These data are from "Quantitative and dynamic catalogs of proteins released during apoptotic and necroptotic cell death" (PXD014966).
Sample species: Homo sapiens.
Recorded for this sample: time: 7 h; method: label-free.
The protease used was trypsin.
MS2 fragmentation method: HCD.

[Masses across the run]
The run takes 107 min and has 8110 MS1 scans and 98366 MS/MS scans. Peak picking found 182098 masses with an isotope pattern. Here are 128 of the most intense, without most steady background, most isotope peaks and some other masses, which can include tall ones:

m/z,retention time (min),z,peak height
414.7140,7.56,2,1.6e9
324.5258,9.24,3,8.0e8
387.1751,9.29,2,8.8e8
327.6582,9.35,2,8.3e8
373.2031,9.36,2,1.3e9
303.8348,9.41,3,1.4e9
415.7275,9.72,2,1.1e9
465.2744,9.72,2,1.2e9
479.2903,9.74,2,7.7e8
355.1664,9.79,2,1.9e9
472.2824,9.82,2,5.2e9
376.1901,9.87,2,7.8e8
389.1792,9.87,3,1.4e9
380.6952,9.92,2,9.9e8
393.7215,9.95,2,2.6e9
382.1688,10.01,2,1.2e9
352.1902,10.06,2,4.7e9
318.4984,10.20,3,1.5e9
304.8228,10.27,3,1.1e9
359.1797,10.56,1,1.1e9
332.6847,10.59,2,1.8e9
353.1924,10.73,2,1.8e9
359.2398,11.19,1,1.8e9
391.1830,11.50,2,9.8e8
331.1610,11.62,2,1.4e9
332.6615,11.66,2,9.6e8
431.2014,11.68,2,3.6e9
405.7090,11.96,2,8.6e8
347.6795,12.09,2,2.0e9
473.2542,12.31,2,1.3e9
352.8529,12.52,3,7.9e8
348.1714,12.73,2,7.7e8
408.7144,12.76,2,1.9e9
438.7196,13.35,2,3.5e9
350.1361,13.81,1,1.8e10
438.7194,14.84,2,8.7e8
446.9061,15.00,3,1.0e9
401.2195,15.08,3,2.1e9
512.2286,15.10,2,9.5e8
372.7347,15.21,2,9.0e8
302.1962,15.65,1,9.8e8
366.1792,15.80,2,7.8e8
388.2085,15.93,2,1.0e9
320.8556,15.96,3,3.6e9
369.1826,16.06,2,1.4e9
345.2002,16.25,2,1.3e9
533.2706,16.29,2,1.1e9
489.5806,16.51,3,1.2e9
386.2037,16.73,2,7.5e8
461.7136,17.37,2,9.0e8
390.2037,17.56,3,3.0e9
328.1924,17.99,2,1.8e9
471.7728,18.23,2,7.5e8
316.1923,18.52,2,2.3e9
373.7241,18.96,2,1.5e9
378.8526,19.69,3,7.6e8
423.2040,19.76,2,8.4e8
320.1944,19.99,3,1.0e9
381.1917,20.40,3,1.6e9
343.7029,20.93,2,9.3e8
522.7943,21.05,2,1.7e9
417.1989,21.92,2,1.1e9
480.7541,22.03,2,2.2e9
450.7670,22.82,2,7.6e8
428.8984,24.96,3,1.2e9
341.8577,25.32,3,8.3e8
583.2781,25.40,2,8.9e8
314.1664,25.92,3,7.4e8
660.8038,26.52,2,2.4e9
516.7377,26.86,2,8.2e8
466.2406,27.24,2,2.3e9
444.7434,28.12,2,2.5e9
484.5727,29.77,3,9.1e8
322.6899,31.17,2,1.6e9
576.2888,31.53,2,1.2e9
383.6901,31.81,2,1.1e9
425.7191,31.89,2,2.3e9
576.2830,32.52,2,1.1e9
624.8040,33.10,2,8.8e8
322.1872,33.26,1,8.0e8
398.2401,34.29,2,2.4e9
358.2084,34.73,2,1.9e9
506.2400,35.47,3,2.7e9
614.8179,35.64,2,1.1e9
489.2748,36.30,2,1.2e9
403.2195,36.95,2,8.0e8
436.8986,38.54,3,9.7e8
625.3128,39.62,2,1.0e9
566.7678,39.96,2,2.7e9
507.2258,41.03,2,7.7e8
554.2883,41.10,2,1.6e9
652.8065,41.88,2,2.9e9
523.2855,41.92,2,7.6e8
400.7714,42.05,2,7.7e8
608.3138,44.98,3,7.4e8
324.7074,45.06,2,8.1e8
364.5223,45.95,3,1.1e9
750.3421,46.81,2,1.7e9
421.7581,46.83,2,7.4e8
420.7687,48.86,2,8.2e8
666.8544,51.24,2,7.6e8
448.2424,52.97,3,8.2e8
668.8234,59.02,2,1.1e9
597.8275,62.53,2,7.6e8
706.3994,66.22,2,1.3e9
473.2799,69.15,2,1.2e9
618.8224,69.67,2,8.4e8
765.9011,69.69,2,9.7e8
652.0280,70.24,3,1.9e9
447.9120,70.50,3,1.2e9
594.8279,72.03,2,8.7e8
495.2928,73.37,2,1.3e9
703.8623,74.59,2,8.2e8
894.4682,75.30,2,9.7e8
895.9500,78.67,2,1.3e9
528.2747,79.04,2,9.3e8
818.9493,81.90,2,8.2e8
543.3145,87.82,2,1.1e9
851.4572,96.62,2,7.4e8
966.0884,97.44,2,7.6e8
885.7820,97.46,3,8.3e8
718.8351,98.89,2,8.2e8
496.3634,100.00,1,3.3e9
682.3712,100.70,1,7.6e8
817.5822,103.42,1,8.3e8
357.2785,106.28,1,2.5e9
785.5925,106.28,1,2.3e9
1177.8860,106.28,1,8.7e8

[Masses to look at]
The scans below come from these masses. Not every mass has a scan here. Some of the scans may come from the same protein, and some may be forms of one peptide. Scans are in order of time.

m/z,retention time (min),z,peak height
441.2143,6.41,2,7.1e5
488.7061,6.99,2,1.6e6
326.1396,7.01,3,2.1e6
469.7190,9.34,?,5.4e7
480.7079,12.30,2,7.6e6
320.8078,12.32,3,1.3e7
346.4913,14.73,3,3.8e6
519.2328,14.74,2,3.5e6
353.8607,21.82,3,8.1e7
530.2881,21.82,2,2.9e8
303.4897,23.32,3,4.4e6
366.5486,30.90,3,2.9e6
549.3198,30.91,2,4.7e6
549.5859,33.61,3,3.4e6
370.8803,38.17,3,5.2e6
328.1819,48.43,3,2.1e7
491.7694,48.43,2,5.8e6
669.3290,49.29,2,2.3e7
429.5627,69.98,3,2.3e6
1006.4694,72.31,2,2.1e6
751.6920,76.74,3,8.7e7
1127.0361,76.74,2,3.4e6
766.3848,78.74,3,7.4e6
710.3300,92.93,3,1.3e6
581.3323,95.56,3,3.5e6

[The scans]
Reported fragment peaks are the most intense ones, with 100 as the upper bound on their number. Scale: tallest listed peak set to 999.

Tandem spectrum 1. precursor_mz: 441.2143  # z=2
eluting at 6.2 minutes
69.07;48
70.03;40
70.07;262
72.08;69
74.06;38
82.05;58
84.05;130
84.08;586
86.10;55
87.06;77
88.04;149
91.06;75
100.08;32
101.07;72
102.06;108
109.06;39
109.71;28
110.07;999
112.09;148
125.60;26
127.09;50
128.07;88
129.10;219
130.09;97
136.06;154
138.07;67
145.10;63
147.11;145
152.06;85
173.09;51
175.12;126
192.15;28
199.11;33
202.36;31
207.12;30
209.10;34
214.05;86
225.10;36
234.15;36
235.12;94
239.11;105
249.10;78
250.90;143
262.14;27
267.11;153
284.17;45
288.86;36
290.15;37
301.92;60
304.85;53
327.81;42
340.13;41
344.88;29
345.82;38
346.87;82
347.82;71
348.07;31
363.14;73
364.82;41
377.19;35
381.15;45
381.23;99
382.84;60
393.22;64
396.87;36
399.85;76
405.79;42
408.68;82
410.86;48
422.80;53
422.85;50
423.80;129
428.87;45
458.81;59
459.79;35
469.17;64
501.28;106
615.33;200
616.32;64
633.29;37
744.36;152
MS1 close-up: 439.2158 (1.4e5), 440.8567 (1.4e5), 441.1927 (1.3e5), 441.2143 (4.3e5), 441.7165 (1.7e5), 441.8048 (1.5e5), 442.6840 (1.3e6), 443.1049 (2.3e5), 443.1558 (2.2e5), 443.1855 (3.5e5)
Peak identities:
ion	m/z
y1 +R	175.12
y4 +PQT	501.28
y5 +N	615.33
y6 +E	744.36
b2 +HE	267.11
b3 +N	381.15
b2-H2O	249.10
b3-H2O	363.14
a2	239.11
imm(P)	70.07
imm(T)	74.06
imm(E-H2O)	84.05
imm(N)	87.06
imm(Q)	101.07
imm(E)	102.06
imm(H)	110.07
imm(R-NH3)	112.09
Ranking: {"HENPQTR": "probable, 95%"}
Source protein: Xyloside xylosyltransferase 1 (XXYLT1, Q8NBI6)

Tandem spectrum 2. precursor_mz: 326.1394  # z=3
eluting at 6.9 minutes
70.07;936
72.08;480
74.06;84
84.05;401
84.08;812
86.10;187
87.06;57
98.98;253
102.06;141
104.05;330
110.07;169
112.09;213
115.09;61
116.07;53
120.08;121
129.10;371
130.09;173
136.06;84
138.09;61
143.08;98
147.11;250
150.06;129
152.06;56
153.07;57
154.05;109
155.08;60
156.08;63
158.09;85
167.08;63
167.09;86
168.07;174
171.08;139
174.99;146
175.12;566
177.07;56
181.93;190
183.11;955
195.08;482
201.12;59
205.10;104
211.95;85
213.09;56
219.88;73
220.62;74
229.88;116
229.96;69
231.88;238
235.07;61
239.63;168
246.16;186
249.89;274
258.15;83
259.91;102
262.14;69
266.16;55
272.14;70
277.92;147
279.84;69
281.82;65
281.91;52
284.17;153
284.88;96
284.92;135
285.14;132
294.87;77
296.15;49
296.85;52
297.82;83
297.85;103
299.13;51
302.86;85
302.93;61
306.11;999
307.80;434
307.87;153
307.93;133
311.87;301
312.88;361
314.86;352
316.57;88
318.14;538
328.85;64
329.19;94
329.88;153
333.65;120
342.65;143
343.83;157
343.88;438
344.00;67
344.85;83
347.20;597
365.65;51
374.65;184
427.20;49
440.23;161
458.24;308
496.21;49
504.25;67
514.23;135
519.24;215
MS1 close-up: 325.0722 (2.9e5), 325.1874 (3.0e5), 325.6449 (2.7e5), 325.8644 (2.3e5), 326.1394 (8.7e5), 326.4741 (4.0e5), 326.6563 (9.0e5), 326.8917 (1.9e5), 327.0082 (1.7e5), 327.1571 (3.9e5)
Peak identities:
ion	m/z
y1 +K	147.11
y1++	74.06
y2 +H	284.17
y4 +DD	514.23
y6++ +SM[Oxidation]	374.65
y1-H2O	129.10
y1-NH3	130.09
y2-H2O	266.16
y4-H2O	496.21
y6-CH4SO++	342.65
y6-H2O++	365.65
a1	102.06
a2	201.12
imm(V)	72.08
imm(E-H2O)	84.05
imm(K-NH3)	84.08
imm(M)	104.05
imm(H)	110.07
Ranking: {"EVSM[Oxidation]DDHK": "probable, 90%"}
Source protein: Sodium/potassium-transporting ATPase subunit alpha-1 (ATP1A1, P05023)

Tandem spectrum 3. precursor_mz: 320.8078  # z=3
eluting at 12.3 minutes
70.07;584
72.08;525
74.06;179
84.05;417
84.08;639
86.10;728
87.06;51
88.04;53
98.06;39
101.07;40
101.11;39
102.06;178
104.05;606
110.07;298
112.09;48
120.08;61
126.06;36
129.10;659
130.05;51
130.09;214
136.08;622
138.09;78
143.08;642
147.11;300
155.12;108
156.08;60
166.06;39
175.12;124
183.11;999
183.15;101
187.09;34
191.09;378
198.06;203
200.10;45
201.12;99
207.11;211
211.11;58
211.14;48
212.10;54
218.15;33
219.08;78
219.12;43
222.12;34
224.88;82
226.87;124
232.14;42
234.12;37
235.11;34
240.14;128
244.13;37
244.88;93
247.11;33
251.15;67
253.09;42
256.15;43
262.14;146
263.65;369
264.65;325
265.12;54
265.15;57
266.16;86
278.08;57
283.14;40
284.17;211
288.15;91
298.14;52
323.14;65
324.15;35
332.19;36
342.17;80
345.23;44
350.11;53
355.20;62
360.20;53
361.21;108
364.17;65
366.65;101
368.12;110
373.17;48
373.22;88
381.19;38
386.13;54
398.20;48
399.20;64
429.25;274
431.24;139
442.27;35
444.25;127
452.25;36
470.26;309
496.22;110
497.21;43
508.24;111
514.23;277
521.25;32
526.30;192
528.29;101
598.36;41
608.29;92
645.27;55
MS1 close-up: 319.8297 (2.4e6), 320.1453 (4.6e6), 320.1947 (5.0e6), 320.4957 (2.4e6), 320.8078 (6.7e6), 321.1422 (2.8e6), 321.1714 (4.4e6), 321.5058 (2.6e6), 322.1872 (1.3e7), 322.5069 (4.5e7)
Relative to scan 2, the neutral mass is about 15.99 Da lighter. Shared peaks include scan 2's y1, y1++, y2 and y4. Shifted by that mass, divided by the ion's charge: scan 2's y6++ to 366.65.
Peak identities:
ion	m/z
y1 +K	147.11
y1++	74.06
y2 +H	284.17
y3 +D	399.20
y3++	200.10
y4 +D	514.23
y5 +M	645.27
y5++	323.14
y6++ +S	366.65
y1-H2O	129.10
y1-NH3	130.09
y2-H2O	266.16
y3-H2O	381.19
y4-H2O	496.22
b2-H2O	211.11
b3-H2O	298.14
a1	102.06
a2	201.12
internal DDH	368.12
imm(V)	72.08
imm(E-H2O)	84.05
imm(K-NH3)	84.08
imm(D)	88.04
imm(K)	101.11
imm(M)	104.05
imm(H)	110.07
Ranking: {"EVSMDDHK": "secure, 99%"}
Source protein: Sodium/potassium-transporting ATPase subunit alpha-1 (ATP1A1, P05023)

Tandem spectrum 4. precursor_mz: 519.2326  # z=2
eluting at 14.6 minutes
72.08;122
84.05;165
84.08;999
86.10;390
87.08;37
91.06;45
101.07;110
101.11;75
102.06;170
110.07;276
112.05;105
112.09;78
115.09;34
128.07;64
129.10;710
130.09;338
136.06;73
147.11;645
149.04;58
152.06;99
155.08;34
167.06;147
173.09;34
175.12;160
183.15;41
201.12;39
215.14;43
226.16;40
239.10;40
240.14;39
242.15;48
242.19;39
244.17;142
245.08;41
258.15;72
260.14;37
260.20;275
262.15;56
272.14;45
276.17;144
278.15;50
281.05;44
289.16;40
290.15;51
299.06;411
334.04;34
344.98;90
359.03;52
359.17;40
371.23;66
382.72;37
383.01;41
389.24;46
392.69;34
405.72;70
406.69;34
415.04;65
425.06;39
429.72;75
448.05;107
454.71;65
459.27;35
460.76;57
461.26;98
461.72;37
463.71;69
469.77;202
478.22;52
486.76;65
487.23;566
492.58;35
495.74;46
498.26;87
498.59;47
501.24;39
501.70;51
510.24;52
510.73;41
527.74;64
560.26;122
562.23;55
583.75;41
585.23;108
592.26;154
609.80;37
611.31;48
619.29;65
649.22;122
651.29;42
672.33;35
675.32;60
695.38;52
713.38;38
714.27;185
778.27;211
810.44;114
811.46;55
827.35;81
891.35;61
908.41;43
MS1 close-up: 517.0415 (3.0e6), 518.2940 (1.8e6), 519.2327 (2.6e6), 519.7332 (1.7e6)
Peak identities:
ion	m/z
y1 +K	147.11
y2 +L	260.20
y3 +E	389.24
y7++	461.72
b2 +DR	272.14
b5 +DM[Oxidation]D	649.22
b6 +E	778.27
b7 +L	891.35
y1-H2O	129.10
y1-NH3	130.09
y2-H2O	242.19
y3-H2O	371.23
y7-CH4SO++	429.72
b5-CH4SO	585.23
b6-CH4SO	714.27
b7-CH4SO	827.35
a3	359.17
precursor-CH4SO++	487.23
imm(E-H2O)	84.05
imm(K-NH3)	84.08
imm(L/I)	86.10
imm(K)	101.11
imm(E)	102.06
imm(R-NH3)	112.09
Ranking: {"DRDM[Oxidation]DELK": "secure, 99%"}
Source protein: Sodium/potassium-transporting ATPase subunit alpha-1 (ATP1A1, P05023)

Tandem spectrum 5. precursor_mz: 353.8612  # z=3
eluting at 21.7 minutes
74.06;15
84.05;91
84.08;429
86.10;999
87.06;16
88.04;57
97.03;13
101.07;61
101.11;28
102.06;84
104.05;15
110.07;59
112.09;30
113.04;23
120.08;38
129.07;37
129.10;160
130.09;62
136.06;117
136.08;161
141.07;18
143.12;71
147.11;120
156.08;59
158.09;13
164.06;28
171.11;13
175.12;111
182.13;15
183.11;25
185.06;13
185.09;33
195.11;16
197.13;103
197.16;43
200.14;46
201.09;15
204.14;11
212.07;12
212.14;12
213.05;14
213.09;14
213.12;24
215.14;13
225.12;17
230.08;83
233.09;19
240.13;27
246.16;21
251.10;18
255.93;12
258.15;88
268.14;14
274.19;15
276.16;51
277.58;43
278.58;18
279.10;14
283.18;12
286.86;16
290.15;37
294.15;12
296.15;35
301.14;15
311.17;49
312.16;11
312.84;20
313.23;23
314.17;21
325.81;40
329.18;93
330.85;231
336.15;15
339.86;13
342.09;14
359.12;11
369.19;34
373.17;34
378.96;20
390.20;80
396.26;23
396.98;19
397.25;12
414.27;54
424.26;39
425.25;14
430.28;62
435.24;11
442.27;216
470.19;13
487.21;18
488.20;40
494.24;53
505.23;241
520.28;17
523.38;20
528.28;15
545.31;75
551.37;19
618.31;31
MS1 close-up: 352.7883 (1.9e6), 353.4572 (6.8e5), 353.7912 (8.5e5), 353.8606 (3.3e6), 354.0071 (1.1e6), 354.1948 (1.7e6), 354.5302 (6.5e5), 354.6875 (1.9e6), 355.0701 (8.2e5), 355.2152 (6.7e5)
Peak identities:
ion	m/z
y1 +K	147.11
y1++	74.06
y2 +E	276.16
y3 +N	390.20
y4 +D	505.23
y5 +L	618.31
b2 +KA	200.14
b3 +E	329.18
b4 +L	442.27
y1-H2O	129.10
y1-NH3	130.09
y2-H2O	258.15
y3-NH3	373.17
y4-H2O	487.21
y4-NH3	488.20
b2-H2O	182.13
b2-NH3	183.11
b3-H2O	311.17
b3-NH3	312.16
b4-H2O	424.26
b4-NH3++	213.12
a1	101.11
a4	414.27
internal AE	201.09
internal DN	230.08
internal AEL	314.17
internal DNE	359.12
imm(E-H2O)	84.05
imm(K-NH3)	84.08
imm(L/I)	86.10
imm(N)	87.06
imm(D)	88.04
imm(E)	102.06
Ranking: {"KAELLDNEK": "secure, 99%"}
Source protein: Calcyclin-binding protein (CACYBP, Q9HB71)

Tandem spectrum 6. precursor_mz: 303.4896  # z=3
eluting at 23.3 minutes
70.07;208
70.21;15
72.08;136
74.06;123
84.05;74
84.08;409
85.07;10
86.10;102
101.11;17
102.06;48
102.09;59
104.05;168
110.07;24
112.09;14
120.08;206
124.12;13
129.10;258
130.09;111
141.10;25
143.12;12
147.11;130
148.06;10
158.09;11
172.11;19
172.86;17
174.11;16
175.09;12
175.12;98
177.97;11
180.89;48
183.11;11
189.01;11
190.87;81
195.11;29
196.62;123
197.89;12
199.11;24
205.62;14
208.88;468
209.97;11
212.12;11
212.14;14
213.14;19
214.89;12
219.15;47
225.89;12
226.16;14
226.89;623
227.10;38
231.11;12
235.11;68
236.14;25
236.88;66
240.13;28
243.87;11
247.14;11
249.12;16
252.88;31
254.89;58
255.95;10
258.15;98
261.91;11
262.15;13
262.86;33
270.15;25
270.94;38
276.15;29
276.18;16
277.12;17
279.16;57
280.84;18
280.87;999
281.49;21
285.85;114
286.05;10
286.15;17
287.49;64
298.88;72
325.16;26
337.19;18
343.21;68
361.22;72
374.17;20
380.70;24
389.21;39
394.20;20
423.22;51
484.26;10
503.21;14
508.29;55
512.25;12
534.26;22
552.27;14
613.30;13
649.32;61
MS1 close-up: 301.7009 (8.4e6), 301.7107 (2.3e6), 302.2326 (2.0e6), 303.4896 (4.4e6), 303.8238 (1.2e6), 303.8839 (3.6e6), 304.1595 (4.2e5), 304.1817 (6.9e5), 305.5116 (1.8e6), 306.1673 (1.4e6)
Peak identities:
ion	m/z
y1 +K	147.11
y1++	74.06
y2 +E	276.15
y3 +F	423.22
y3++	212.12
y4 +E	552.27
y5 +P	649.32
y5++	325.16
y6++ +K	389.21
y1-H2O	129.10
y1-NH3	130.09
y2-H2O	258.15
y4-H2O	534.26
y6-NH3++	380.70
b4-NH3++	235.11
internal PEF	374.17
internal PEFE	503.21
imm(P)	70.07
imm(E-H2O)	84.05
imm(K-NH3)	84.08
imm(K)	101.11
imm(E)	102.06
imm(M)	104.05
imm(F)	120.08
Ranking: {"MKPEFEK": "secure, 99%"}
Source protein: Protein disulfide-isomerase A5 (PDIA5, Q14554)

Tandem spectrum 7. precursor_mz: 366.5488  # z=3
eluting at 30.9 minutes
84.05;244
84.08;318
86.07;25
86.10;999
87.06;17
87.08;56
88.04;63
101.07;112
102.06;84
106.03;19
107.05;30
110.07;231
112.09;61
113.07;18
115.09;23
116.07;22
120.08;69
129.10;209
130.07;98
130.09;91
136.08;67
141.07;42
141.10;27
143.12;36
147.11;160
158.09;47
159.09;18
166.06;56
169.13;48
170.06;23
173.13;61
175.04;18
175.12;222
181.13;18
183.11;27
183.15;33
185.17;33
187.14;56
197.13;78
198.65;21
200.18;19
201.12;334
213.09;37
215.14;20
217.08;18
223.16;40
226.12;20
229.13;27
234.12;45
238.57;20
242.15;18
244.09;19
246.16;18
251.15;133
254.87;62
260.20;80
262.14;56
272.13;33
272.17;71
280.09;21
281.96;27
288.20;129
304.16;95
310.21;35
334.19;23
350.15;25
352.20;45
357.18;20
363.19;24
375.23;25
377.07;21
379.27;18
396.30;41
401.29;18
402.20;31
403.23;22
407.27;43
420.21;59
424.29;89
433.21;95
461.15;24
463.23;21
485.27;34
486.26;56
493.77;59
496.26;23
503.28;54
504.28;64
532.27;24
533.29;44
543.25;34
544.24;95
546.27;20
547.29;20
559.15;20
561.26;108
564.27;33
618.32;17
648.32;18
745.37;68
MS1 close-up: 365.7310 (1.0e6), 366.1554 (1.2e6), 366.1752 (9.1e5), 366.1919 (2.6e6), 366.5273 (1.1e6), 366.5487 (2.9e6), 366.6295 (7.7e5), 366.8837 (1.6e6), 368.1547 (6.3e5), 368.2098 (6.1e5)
Peak identities:
ion	m/z
y1 +R	175.12
y2 +E	304.16
y3 +E	433.21
y4 +Q	561.26
y8++	485.27
b4	424.29
y1-NH3	158.09
y4-H2O	543.25
y4-NH3	544.24
y4-H2O++	272.13
b4-NH3	407.27
a2	200.18
a4	396.30
internal PVI	310.21
imm(E-H2O)	84.05
imm(K-NH3)	84.08
imm(L/I)	86.10
imm(Q)	101.07
imm(E)	102.06
imm(R-NH3)	112.09
Ranking: {"KVPVIQEER": "secure, 99%"}
Source protein: Non-structural maintenance of chromosomes element 4 homolog A (NSMCE4A, Q9NXX6)
Probably co-isolated: TLHPDLGTDK (3+, m/z 366.19): y1 147.11, b2 215.14, y2 262.14, y3 363.19, y4 420.21, b5 564.27, y6 648.32, y7 745.37

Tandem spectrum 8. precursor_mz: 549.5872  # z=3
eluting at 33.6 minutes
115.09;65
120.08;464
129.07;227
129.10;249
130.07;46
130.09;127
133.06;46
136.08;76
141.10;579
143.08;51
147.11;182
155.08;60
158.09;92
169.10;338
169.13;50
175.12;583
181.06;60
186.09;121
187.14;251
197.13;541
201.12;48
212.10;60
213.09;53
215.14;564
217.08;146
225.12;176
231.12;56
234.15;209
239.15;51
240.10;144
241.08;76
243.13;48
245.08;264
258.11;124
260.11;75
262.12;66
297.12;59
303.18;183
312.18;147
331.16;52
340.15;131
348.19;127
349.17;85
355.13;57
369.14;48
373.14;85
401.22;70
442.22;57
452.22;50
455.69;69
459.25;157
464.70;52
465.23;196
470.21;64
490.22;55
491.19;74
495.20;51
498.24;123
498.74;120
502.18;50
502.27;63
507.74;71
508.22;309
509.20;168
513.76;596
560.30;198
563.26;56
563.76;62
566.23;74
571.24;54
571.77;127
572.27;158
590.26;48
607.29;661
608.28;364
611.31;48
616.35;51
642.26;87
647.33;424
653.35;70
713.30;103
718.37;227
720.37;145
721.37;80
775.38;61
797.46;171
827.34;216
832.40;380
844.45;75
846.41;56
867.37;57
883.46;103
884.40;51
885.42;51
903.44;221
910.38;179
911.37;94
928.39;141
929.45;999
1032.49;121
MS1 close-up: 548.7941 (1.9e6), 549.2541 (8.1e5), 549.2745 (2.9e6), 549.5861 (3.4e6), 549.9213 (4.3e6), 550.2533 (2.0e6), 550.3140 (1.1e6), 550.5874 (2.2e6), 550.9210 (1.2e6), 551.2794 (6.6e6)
Peak identities:
ion	m/z
y1 +R	175.12
y2 +H	312.18
y3 +F	459.25
y4 +T	560.30
y5 +S	647.33
y6 +A	718.37
y7 +N	832.40
y8 +A	903.44
y8++	452.22
y9 +E	1032.49
b2 +EI	243.13
y1-NH3	158.09
y3-NH3	442.22
y9-H2O++	507.74
y10-H2O++	571.77
y10-NH3++	572.27
b2-H2O	225.12
b3-H2O	340.15
b8-H2O	911.37
a2	215.14
internal DEQ-H2O	355.13
internal DEQ	373.14
internal DEQE	502.18
imm(F)	120.08
Ranking: {"EIDEQEANASTFHR": "secure, 99%"}
Source protein: E3 ubiquitin-protein ligase HERC2 (HERC2, O95714)

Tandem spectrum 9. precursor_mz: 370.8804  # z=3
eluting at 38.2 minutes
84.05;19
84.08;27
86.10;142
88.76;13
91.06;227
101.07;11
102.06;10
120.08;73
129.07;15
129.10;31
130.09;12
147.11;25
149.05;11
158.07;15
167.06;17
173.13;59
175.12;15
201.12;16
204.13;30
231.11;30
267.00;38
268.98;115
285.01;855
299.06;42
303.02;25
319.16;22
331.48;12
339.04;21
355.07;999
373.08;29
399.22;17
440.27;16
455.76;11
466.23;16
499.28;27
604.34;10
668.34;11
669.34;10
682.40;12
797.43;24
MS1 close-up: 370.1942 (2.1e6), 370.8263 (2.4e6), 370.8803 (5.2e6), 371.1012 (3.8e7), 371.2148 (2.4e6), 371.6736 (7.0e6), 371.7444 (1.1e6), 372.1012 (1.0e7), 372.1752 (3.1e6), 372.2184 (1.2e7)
Peak identities:
ion	m/z
y1 +K	147.11
y3 +HR	440.27
y5 +EL	682.40
y6 +D	797.43
y6++	399.22
y7++ +L	455.76
y8++ +S	499.28
b2 +LS	201.12
y1-H2O	129.10
y1-NH3	130.09
a2	173.13
imm(E-H2O)	84.05
imm(K-NH3)	84.08
imm(L/I)	86.10
imm(E)	102.06
Ranking: {"LSLDELHRK": "probable, 90%"}
Source protein: Sodium/potassium-transporting ATPase subunit alpha-1 (ATP1A1, P05023)

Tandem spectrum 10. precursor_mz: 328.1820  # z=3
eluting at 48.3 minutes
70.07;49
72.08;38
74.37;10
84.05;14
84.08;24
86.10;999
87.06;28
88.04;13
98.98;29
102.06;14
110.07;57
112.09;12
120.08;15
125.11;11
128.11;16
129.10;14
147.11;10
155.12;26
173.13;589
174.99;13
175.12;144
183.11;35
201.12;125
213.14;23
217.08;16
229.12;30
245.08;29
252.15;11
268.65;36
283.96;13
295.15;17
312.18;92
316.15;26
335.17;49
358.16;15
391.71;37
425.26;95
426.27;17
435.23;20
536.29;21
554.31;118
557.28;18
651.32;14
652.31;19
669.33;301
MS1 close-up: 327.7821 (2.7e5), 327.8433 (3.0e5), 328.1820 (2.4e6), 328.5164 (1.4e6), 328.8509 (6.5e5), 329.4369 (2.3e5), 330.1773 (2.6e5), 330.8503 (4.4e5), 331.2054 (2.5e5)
Relative to scan 9, this peptide measures about 128.10 Da lighter. The peaks in common include that scan's b2. Shifted by that mass, divided by the ion's charge: that scan's y3 to 312.18 (y2 here), y5 to 554.31 (y4 here), y6 to 669.33 (y5 here), y6++ to 335.17 (y5++ here), y7++ to 391.71 (y6++ here).
Peak identities:
ion	m/z
y1 +R	175.12
y2 +H	312.18
y3 +L	425.26
y3++	213.14
y4 +E	554.31
y5 +D	669.33
y5++	335.17
y6++ +L	391.71
y7++ +S	435.23
b2 +LS	201.12
y2-NH3	295.15
y4-H2O	536.29
y4-H2O++	268.65
y5-H2O	651.32
y5-NH3	652.31
b2-H2O	183.11
a2	173.13
internal DE-CO	217.08
internal LD	229.12
internal DE	245.08
internal SLD	316.15
internal LDE	358.16
imm(E-H2O)	84.05
imm(L/I)	86.10
imm(D)	88.04
imm(E)	102.06
imm(H)	110.07
imm(R-NH3)	112.09
Ranking: {"LSLDELHR": "secure, 99%"}
Source protein: Sodium/potassium-transporting ATPase subunit alpha-1 (ATP1A1, P05023)

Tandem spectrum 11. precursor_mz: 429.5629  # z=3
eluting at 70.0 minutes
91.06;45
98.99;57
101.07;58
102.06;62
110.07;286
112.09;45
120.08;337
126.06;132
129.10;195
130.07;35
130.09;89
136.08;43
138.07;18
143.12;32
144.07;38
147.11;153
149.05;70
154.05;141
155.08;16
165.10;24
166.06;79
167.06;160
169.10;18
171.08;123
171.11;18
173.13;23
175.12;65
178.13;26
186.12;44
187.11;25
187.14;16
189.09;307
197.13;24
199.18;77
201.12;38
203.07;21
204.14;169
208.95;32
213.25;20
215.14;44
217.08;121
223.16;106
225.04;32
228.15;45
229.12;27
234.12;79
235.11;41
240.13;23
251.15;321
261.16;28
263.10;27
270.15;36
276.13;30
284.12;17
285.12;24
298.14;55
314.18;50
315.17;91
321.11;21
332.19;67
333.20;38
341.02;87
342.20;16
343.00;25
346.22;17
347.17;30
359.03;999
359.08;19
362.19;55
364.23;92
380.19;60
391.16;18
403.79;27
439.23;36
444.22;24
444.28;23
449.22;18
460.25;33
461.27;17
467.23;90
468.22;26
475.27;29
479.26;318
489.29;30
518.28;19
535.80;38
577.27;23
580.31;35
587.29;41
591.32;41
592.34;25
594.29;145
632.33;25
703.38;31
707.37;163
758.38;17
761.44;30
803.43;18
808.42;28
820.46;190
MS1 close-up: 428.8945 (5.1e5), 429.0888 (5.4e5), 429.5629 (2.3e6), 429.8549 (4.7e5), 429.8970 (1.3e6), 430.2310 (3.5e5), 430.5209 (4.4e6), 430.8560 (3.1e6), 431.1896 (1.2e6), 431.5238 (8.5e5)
Peak identities:
ion	m/z
y1 +K	147.11
y2 +G	204.14
y3 +Q	332.19
y4 +F	479.26
y4++	240.13
y5 +D	594.29
y6 +L	707.37
y7 +L	820.46
y9++ +LH	535.80
b2 +SE	217.08
b4 +LH	467.23
b5 +L	580.31
b7 +LD	808.42
y1-H2O	129.10
y1-NH3	130.09
y2-H2O	186.12
y2-NH3	187.11
y3-H2O	314.18
y3-NH3	315.17
y5-NH3	577.27
y7-NH3	803.43
y10-H2O++	591.32
b4-H2O	449.22
a2	189.09
a4	439.23
internal LLD	342.20
internal LHL	364.23
internal ELH	380.19
internal DFQ	391.16
imm(Q)	101.07
imm(E)	102.06
imm(H)	110.07
imm(F)	120.08
Ranking: {"SELHLLDFQGK": "secure, 99%"}
Source protein: Probable U3 small nucleolar RNA-associated protein 11 (UTP11, Q9Y3A2)

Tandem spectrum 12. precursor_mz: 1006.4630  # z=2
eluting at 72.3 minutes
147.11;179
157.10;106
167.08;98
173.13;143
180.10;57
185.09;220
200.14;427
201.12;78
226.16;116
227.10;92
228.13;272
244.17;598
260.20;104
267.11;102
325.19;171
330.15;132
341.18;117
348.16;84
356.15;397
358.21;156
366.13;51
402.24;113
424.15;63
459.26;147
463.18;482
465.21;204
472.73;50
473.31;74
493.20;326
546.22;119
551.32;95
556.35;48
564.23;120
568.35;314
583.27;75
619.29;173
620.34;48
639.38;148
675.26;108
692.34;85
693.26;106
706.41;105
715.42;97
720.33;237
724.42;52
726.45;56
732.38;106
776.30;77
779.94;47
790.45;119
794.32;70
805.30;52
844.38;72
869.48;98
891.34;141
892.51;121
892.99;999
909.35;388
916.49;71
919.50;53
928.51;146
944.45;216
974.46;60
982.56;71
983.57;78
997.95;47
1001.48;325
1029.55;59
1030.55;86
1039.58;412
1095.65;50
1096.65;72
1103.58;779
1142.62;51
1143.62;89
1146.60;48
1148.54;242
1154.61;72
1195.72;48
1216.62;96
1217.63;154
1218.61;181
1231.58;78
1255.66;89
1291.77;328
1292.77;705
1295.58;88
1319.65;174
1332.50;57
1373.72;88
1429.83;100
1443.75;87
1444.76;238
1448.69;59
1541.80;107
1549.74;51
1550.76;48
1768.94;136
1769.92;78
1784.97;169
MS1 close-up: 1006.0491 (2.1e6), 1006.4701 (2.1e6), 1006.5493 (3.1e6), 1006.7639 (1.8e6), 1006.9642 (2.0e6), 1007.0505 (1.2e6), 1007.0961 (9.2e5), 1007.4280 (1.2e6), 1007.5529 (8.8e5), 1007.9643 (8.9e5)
Peak identities:
ion	m/z
y1 +K	147.11
y2 +L	260.20
y4 +NV	473.31
y5 +M[Oxidation]	620.34
y7 +GL	790.45
y8 +E	919.50
y10 +PS	1103.58
y11 +D	1218.61
y12 +T	1319.65
y13 +E	1448.69
y14 +T	1549.74
b2 +PS	185.09
b3 +Y	348.16
b4 +D	463.18
b5 +T	564.23
b7 +ET	794.32
b8 +D	909.35
y5-CH4SO	556.35
y7-CH4SO	726.45
y10-CH4SO	1039.58
y11-CH4SO	1154.61
b2-H2O	167.08
b3-H2O	330.15
b5-H2O	546.22
b6-H2O	675.26
b8-H2O	891.34
a2	157.10
precursor-CH4SO++	974.46
precursor-NH3++	997.95
internal SYD	366.13
Ranking: {"PSYDTETDPSEGLM[Oxidation]NVLK": "secure, 99%"}
Source protein: Calcyclin-binding protein (CACYBP, Q9HB71)

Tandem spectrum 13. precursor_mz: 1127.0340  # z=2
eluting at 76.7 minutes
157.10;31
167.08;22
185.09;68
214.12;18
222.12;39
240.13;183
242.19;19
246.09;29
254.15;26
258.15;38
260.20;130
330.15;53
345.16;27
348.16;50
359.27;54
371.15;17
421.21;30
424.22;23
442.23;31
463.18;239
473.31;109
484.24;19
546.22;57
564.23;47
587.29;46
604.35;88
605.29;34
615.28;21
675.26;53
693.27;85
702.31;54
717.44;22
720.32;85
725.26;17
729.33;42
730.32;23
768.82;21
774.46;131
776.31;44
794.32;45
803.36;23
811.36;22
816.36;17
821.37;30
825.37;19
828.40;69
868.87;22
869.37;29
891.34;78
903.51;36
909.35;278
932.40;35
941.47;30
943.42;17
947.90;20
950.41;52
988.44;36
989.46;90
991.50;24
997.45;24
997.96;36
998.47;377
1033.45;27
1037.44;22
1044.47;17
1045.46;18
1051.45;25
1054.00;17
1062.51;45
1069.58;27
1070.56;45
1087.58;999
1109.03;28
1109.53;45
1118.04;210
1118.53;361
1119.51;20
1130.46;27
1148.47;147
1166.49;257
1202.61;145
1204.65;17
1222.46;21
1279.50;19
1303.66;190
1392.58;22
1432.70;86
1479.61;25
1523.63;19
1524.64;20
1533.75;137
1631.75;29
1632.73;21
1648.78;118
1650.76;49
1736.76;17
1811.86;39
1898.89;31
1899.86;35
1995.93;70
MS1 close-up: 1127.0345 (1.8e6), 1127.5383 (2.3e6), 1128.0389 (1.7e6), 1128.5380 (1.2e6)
Peak identities:
ion	m/z
y2 +LK	260.20
y3 +V	359.27
y4 +N	473.31
y5 +M	604.35
y6 +L	717.44
y7 +G	774.46
y8 +E	903.51
y10 +PS	1087.58
y11 +D	1202.61
y12 +T	1303.66
y13 +E	1432.70
y14 +T	1533.75
y15 +D	1648.78
y17 +SY	1898.89
y18 +P	1995.93
y18++	998.47
y19++ +K	1062.51
b2 +EK	258.15
b4 +PS	442.23
b5 +Y	605.29
b6 +D	720.32
b7 +T	821.37
b8 +E	950.41
b9 +T	1051.45
b10 +D	1166.49
b13 +PSE	1479.61
b14++ +G	768.82
b15++ +L	825.37
b17++ +MN	947.90
b18++ +V	997.45
y2-H2O	242.19
y10-NH3	1070.56
y15-NH3	1631.75
y18-H2O++	989.46
b2-H2O	240.13
b4-H2O	424.22
b5-H2O	587.29
b6-H2O	702.31
b7-H2O	803.36
b8-H2O	932.40
b9-H2O	1033.45
b10-H2O	1148.47
b15-H2O++	816.36
b18-H2O++	988.44
b19-NH3++	1045.46
precursor-H2O++	1118.04
precursor-NH3++	1118.53
internal PS-CO	157.10
internal PS-H2O	167.08
internal PS	185.09
internal NV	214.12
internal MN	246.09
internal PSY-H2O	330.15
internal MNV	345.16
internal PSY	348.16
internal PSEG	371.15
internal PSYD	463.18
internal PSEGL	484.24
internal PSYDT	564.23
internal PSEGLM	615.28
internal PSYDTE	693.27
Ranking: {"EKPSYDTETDPSEGLMNVLK": "secure, 99%"}
Source protein: Calcyclin-binding protein (CACYBP, Q9HB71)

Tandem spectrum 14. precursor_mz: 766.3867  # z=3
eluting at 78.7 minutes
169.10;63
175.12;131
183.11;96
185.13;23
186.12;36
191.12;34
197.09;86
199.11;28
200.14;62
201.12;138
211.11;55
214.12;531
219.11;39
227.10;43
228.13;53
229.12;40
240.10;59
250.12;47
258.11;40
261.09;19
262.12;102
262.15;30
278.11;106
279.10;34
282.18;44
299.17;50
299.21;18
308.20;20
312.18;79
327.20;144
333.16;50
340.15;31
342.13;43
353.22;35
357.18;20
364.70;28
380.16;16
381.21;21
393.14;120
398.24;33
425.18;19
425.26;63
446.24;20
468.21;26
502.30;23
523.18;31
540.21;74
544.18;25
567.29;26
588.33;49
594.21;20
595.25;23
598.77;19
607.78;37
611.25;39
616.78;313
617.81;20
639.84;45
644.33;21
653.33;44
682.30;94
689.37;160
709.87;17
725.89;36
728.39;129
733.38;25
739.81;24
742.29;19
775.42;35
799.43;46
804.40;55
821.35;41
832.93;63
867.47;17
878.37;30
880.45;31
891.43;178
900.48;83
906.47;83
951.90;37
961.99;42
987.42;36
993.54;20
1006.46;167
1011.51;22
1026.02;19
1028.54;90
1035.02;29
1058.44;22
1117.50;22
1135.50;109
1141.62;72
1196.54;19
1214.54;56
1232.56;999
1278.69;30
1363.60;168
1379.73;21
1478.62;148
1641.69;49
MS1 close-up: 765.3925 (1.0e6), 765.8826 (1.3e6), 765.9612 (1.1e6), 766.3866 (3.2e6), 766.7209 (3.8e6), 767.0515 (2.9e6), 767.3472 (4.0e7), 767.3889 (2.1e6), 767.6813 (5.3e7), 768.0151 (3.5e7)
Peak identities:
ion	m/z
y1 +R	175.12
y4 +LVD	502.30
y6 +PE	728.39
y6++	364.70
y7 +A	799.43
y8 +T	900.48
y9 +Q	1028.54
y10 +L	1141.62
y11 +H	1278.69
y11++	639.84
y12 +T	1379.73
y13++ +A	725.89
y14++ +V	775.42
y15++ +D	832.93
y16++ +F	906.47
y18++ +EQ	1035.02
b2 +EV	229.12
y9-NH3	1011.51
y17-NH3++	961.99
y18-H2O++	1026.02
b2-H2O	211.11
b3-H2O	340.15
b4-H2O	468.21
a2	201.12
Ranking: {"EVEQFDVATHLQTAPELVDR": "secure, 99%"}
Source protein: Probable U3 small nucleolar RNA-associated protein 11 (UTP11, Q9Y3A2)

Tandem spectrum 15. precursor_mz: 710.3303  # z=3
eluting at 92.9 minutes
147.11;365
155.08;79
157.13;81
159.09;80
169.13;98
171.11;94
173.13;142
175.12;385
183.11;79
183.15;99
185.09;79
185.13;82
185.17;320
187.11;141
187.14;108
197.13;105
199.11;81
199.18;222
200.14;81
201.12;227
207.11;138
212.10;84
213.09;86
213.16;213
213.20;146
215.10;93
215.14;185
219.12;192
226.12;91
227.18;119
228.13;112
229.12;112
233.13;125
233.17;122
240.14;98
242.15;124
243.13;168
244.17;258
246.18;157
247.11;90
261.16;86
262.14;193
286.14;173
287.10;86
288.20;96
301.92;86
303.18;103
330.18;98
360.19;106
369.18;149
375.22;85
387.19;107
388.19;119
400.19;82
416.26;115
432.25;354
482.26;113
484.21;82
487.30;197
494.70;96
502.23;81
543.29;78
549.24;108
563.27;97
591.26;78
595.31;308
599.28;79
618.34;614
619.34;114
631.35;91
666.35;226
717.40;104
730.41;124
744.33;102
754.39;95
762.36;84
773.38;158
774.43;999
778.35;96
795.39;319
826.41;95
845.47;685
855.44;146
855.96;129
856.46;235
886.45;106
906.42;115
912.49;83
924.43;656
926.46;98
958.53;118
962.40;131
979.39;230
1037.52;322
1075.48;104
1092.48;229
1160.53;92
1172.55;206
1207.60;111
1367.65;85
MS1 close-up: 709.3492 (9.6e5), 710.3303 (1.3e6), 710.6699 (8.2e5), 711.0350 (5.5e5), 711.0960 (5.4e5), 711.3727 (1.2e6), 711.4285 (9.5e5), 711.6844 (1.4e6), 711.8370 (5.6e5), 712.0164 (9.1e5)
Peak identities:
ion	m/z
y1 +K	147.11
y2 +D	262.14
y3 +L	375.22
y4 +G	432.25
y5 +Y	595.31
y6 +A	666.35
y7 +E	795.39
y8 +E	924.43
y9 +I	1037.52
y12 +C[Carbamidomethyl]GL	1367.65
b5	388.19
b6 +N	502.23
b7 +P	599.28
b10 +YC[Carbamidomethyl]G	979.39
b11 +L	1092.48
y8-H2O	906.42
b6-H2O	484.21
b8-H2O	744.33
a5	360.19
internal GLD	286.14
internal PYC[Carbamidomethyl]GL	591.26
Ranking: {"SGSGVNPYC[Carbamidomethyl]GLIEEAYGLDK": "secure, 99%"}
Source protein: Importin subunit alpha-7 (KPNA6, O60684)
Probably co-isolated: VIESTQDLGNDLAGVMALQR (3+, m/z 710.70): y1 175.12, b2 213.16, y2 303.18, y3 416.26, y4 487.30, y5 618.34, y6 717.40, y7 774.43, y8 845.47, b8 886.45, b11 1172.55

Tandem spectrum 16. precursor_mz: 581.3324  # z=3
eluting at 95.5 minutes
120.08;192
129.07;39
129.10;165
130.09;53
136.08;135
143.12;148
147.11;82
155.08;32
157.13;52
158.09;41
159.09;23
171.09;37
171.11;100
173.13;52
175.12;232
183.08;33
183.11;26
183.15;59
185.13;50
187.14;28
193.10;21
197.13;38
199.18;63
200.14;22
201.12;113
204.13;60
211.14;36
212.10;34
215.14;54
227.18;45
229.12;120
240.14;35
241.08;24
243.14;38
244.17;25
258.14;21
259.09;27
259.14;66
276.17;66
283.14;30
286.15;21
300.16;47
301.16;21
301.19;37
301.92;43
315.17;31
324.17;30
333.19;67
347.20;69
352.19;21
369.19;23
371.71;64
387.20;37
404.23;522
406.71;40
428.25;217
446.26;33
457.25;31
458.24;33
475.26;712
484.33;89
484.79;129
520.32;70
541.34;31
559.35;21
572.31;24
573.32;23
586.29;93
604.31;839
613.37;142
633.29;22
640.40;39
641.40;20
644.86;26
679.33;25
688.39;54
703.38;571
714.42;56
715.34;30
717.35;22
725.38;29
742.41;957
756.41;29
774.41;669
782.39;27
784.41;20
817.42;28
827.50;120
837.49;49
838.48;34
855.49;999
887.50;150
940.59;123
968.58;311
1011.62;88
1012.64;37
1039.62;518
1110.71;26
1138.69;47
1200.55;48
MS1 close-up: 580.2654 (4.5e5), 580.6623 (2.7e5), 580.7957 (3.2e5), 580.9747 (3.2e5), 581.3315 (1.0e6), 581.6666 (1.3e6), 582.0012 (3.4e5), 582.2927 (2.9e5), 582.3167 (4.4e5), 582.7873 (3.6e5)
Peak identities:
ion	m/z
y1 +R	175.12
y2 +T	276.17
y3 +A	347.20
y4 +G	404.23
y5 +A	475.26
y6 +E	604.31
y7 +V	703.38
y7++	352.19
y8 +A	774.41
y9 +L	887.50
b4	484.33
b5 +E	613.37
b6 +E	742.41
b6++	371.71
b7 +L	855.49
b7++	428.25
b8 +L	968.58
b8++	484.79
b9 +A	1039.62
b9++	520.32
b10 +V	1138.69
y1-NH3	158.09
y2-NH3	259.14
y4-NH3	387.20
y5-H2O	457.25
y5-NH3	458.24
y6-H2O	586.29
y8-H2O	756.41
b6-NH3	725.38
b7-H2O	837.49
a6	714.42
a7	827.50
a8	940.59
a9	1011.62
internal AG	129.07
internal AV-CO	143.12
internal LA-CO	157.13
internal AV	171.11
internal LA	185.13
internal LT-CO	187.14
internal LT-H2O	197.13
internal LL-CO	199.18
internal VE-CO	201.12
internal LT	215.14
internal LL	227.18
internal VE	229.12
internal EE-H2O	241.08
internal LE	243.14
internal EE	259.09
internal AVE	300.16
Ranking: {"RLTLEELLAVEAGATR": "secure, 99%"}
Source protein: U8 snoRNA-decapping enzyme (NUDT16, Q96DE0)

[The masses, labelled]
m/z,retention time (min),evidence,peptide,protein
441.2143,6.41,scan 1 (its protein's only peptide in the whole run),HENPQTR,XXYLT1 (rests on one peptide)
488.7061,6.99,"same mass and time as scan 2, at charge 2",EVSM[Oxidation]DDHK,ATP1A1
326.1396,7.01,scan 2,EVSM[Oxidation]DDHK,ATP1A1
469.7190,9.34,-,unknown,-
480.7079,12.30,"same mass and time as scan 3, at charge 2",EVSMDDHK,ATP1A1
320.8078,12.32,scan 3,EVSMDDHK,ATP1A1
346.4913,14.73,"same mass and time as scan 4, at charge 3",DRDM[Oxidation]DELK,ATP1A1
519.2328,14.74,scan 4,DRDM[Oxidation]DELK,ATP1A1
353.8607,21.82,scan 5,KAELLDNEK,CACYBP
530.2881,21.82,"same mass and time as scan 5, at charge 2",KAELLDNEK,CACYBP
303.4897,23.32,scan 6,MKPEFEK,PDIA5
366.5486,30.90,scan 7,KVPVIQEER,NSMCE4A
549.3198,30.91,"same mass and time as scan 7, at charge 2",KVPVIQEER,NSMCE4A
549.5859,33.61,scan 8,EIDEQEANASTFHR,HERC2
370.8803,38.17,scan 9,LSLDELHRK,ATP1A1
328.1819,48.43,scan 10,LSLDELHR,ATP1A1
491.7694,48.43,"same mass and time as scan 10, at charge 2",LSLDELHR,ATP1A1
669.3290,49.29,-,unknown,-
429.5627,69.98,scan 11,SELHLLDFQGK,UTP11
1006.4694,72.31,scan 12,PSYDTETDPSEGLM[Oxidation]NVLK,CACYBP
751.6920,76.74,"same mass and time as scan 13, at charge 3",EKPSYDTETDPSEGLMNVLK,CACYBP
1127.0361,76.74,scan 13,EKPSYDTETDPSEGLMNVLK,CACYBP
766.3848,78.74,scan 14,EVEQFDVATHLQTAPELVDR,UTP11
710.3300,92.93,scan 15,SGSGVNPYC[Carbamidomethyl]GLIEEAYGLDK,KPNA6
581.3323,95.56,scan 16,RLTLEELLAVEAGATR,NUDT16

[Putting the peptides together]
- Scans 2, 3, 4, 9 and 10: 4 peptides of Sodium/potassium-transporting ATPase subunit alpha-1 (ATP1A1, P05023). These scans cover residues 29-36 and 38-54 of its 1023 residues.
- Scans 5, 12 and 13: 3 peptides of Calcyclin-binding protein (CACYBP, Q9HB71). These scans cover residues 51-59 and 177-196 of its 228 residues.
- Scans 11 and 14: 2 peptides of Probable U3 small nucleolar RNA-associated protein 11 (UTP11, Q9Y3A2). These scans cover residues 121-131 and 145-164 of its 253 residues.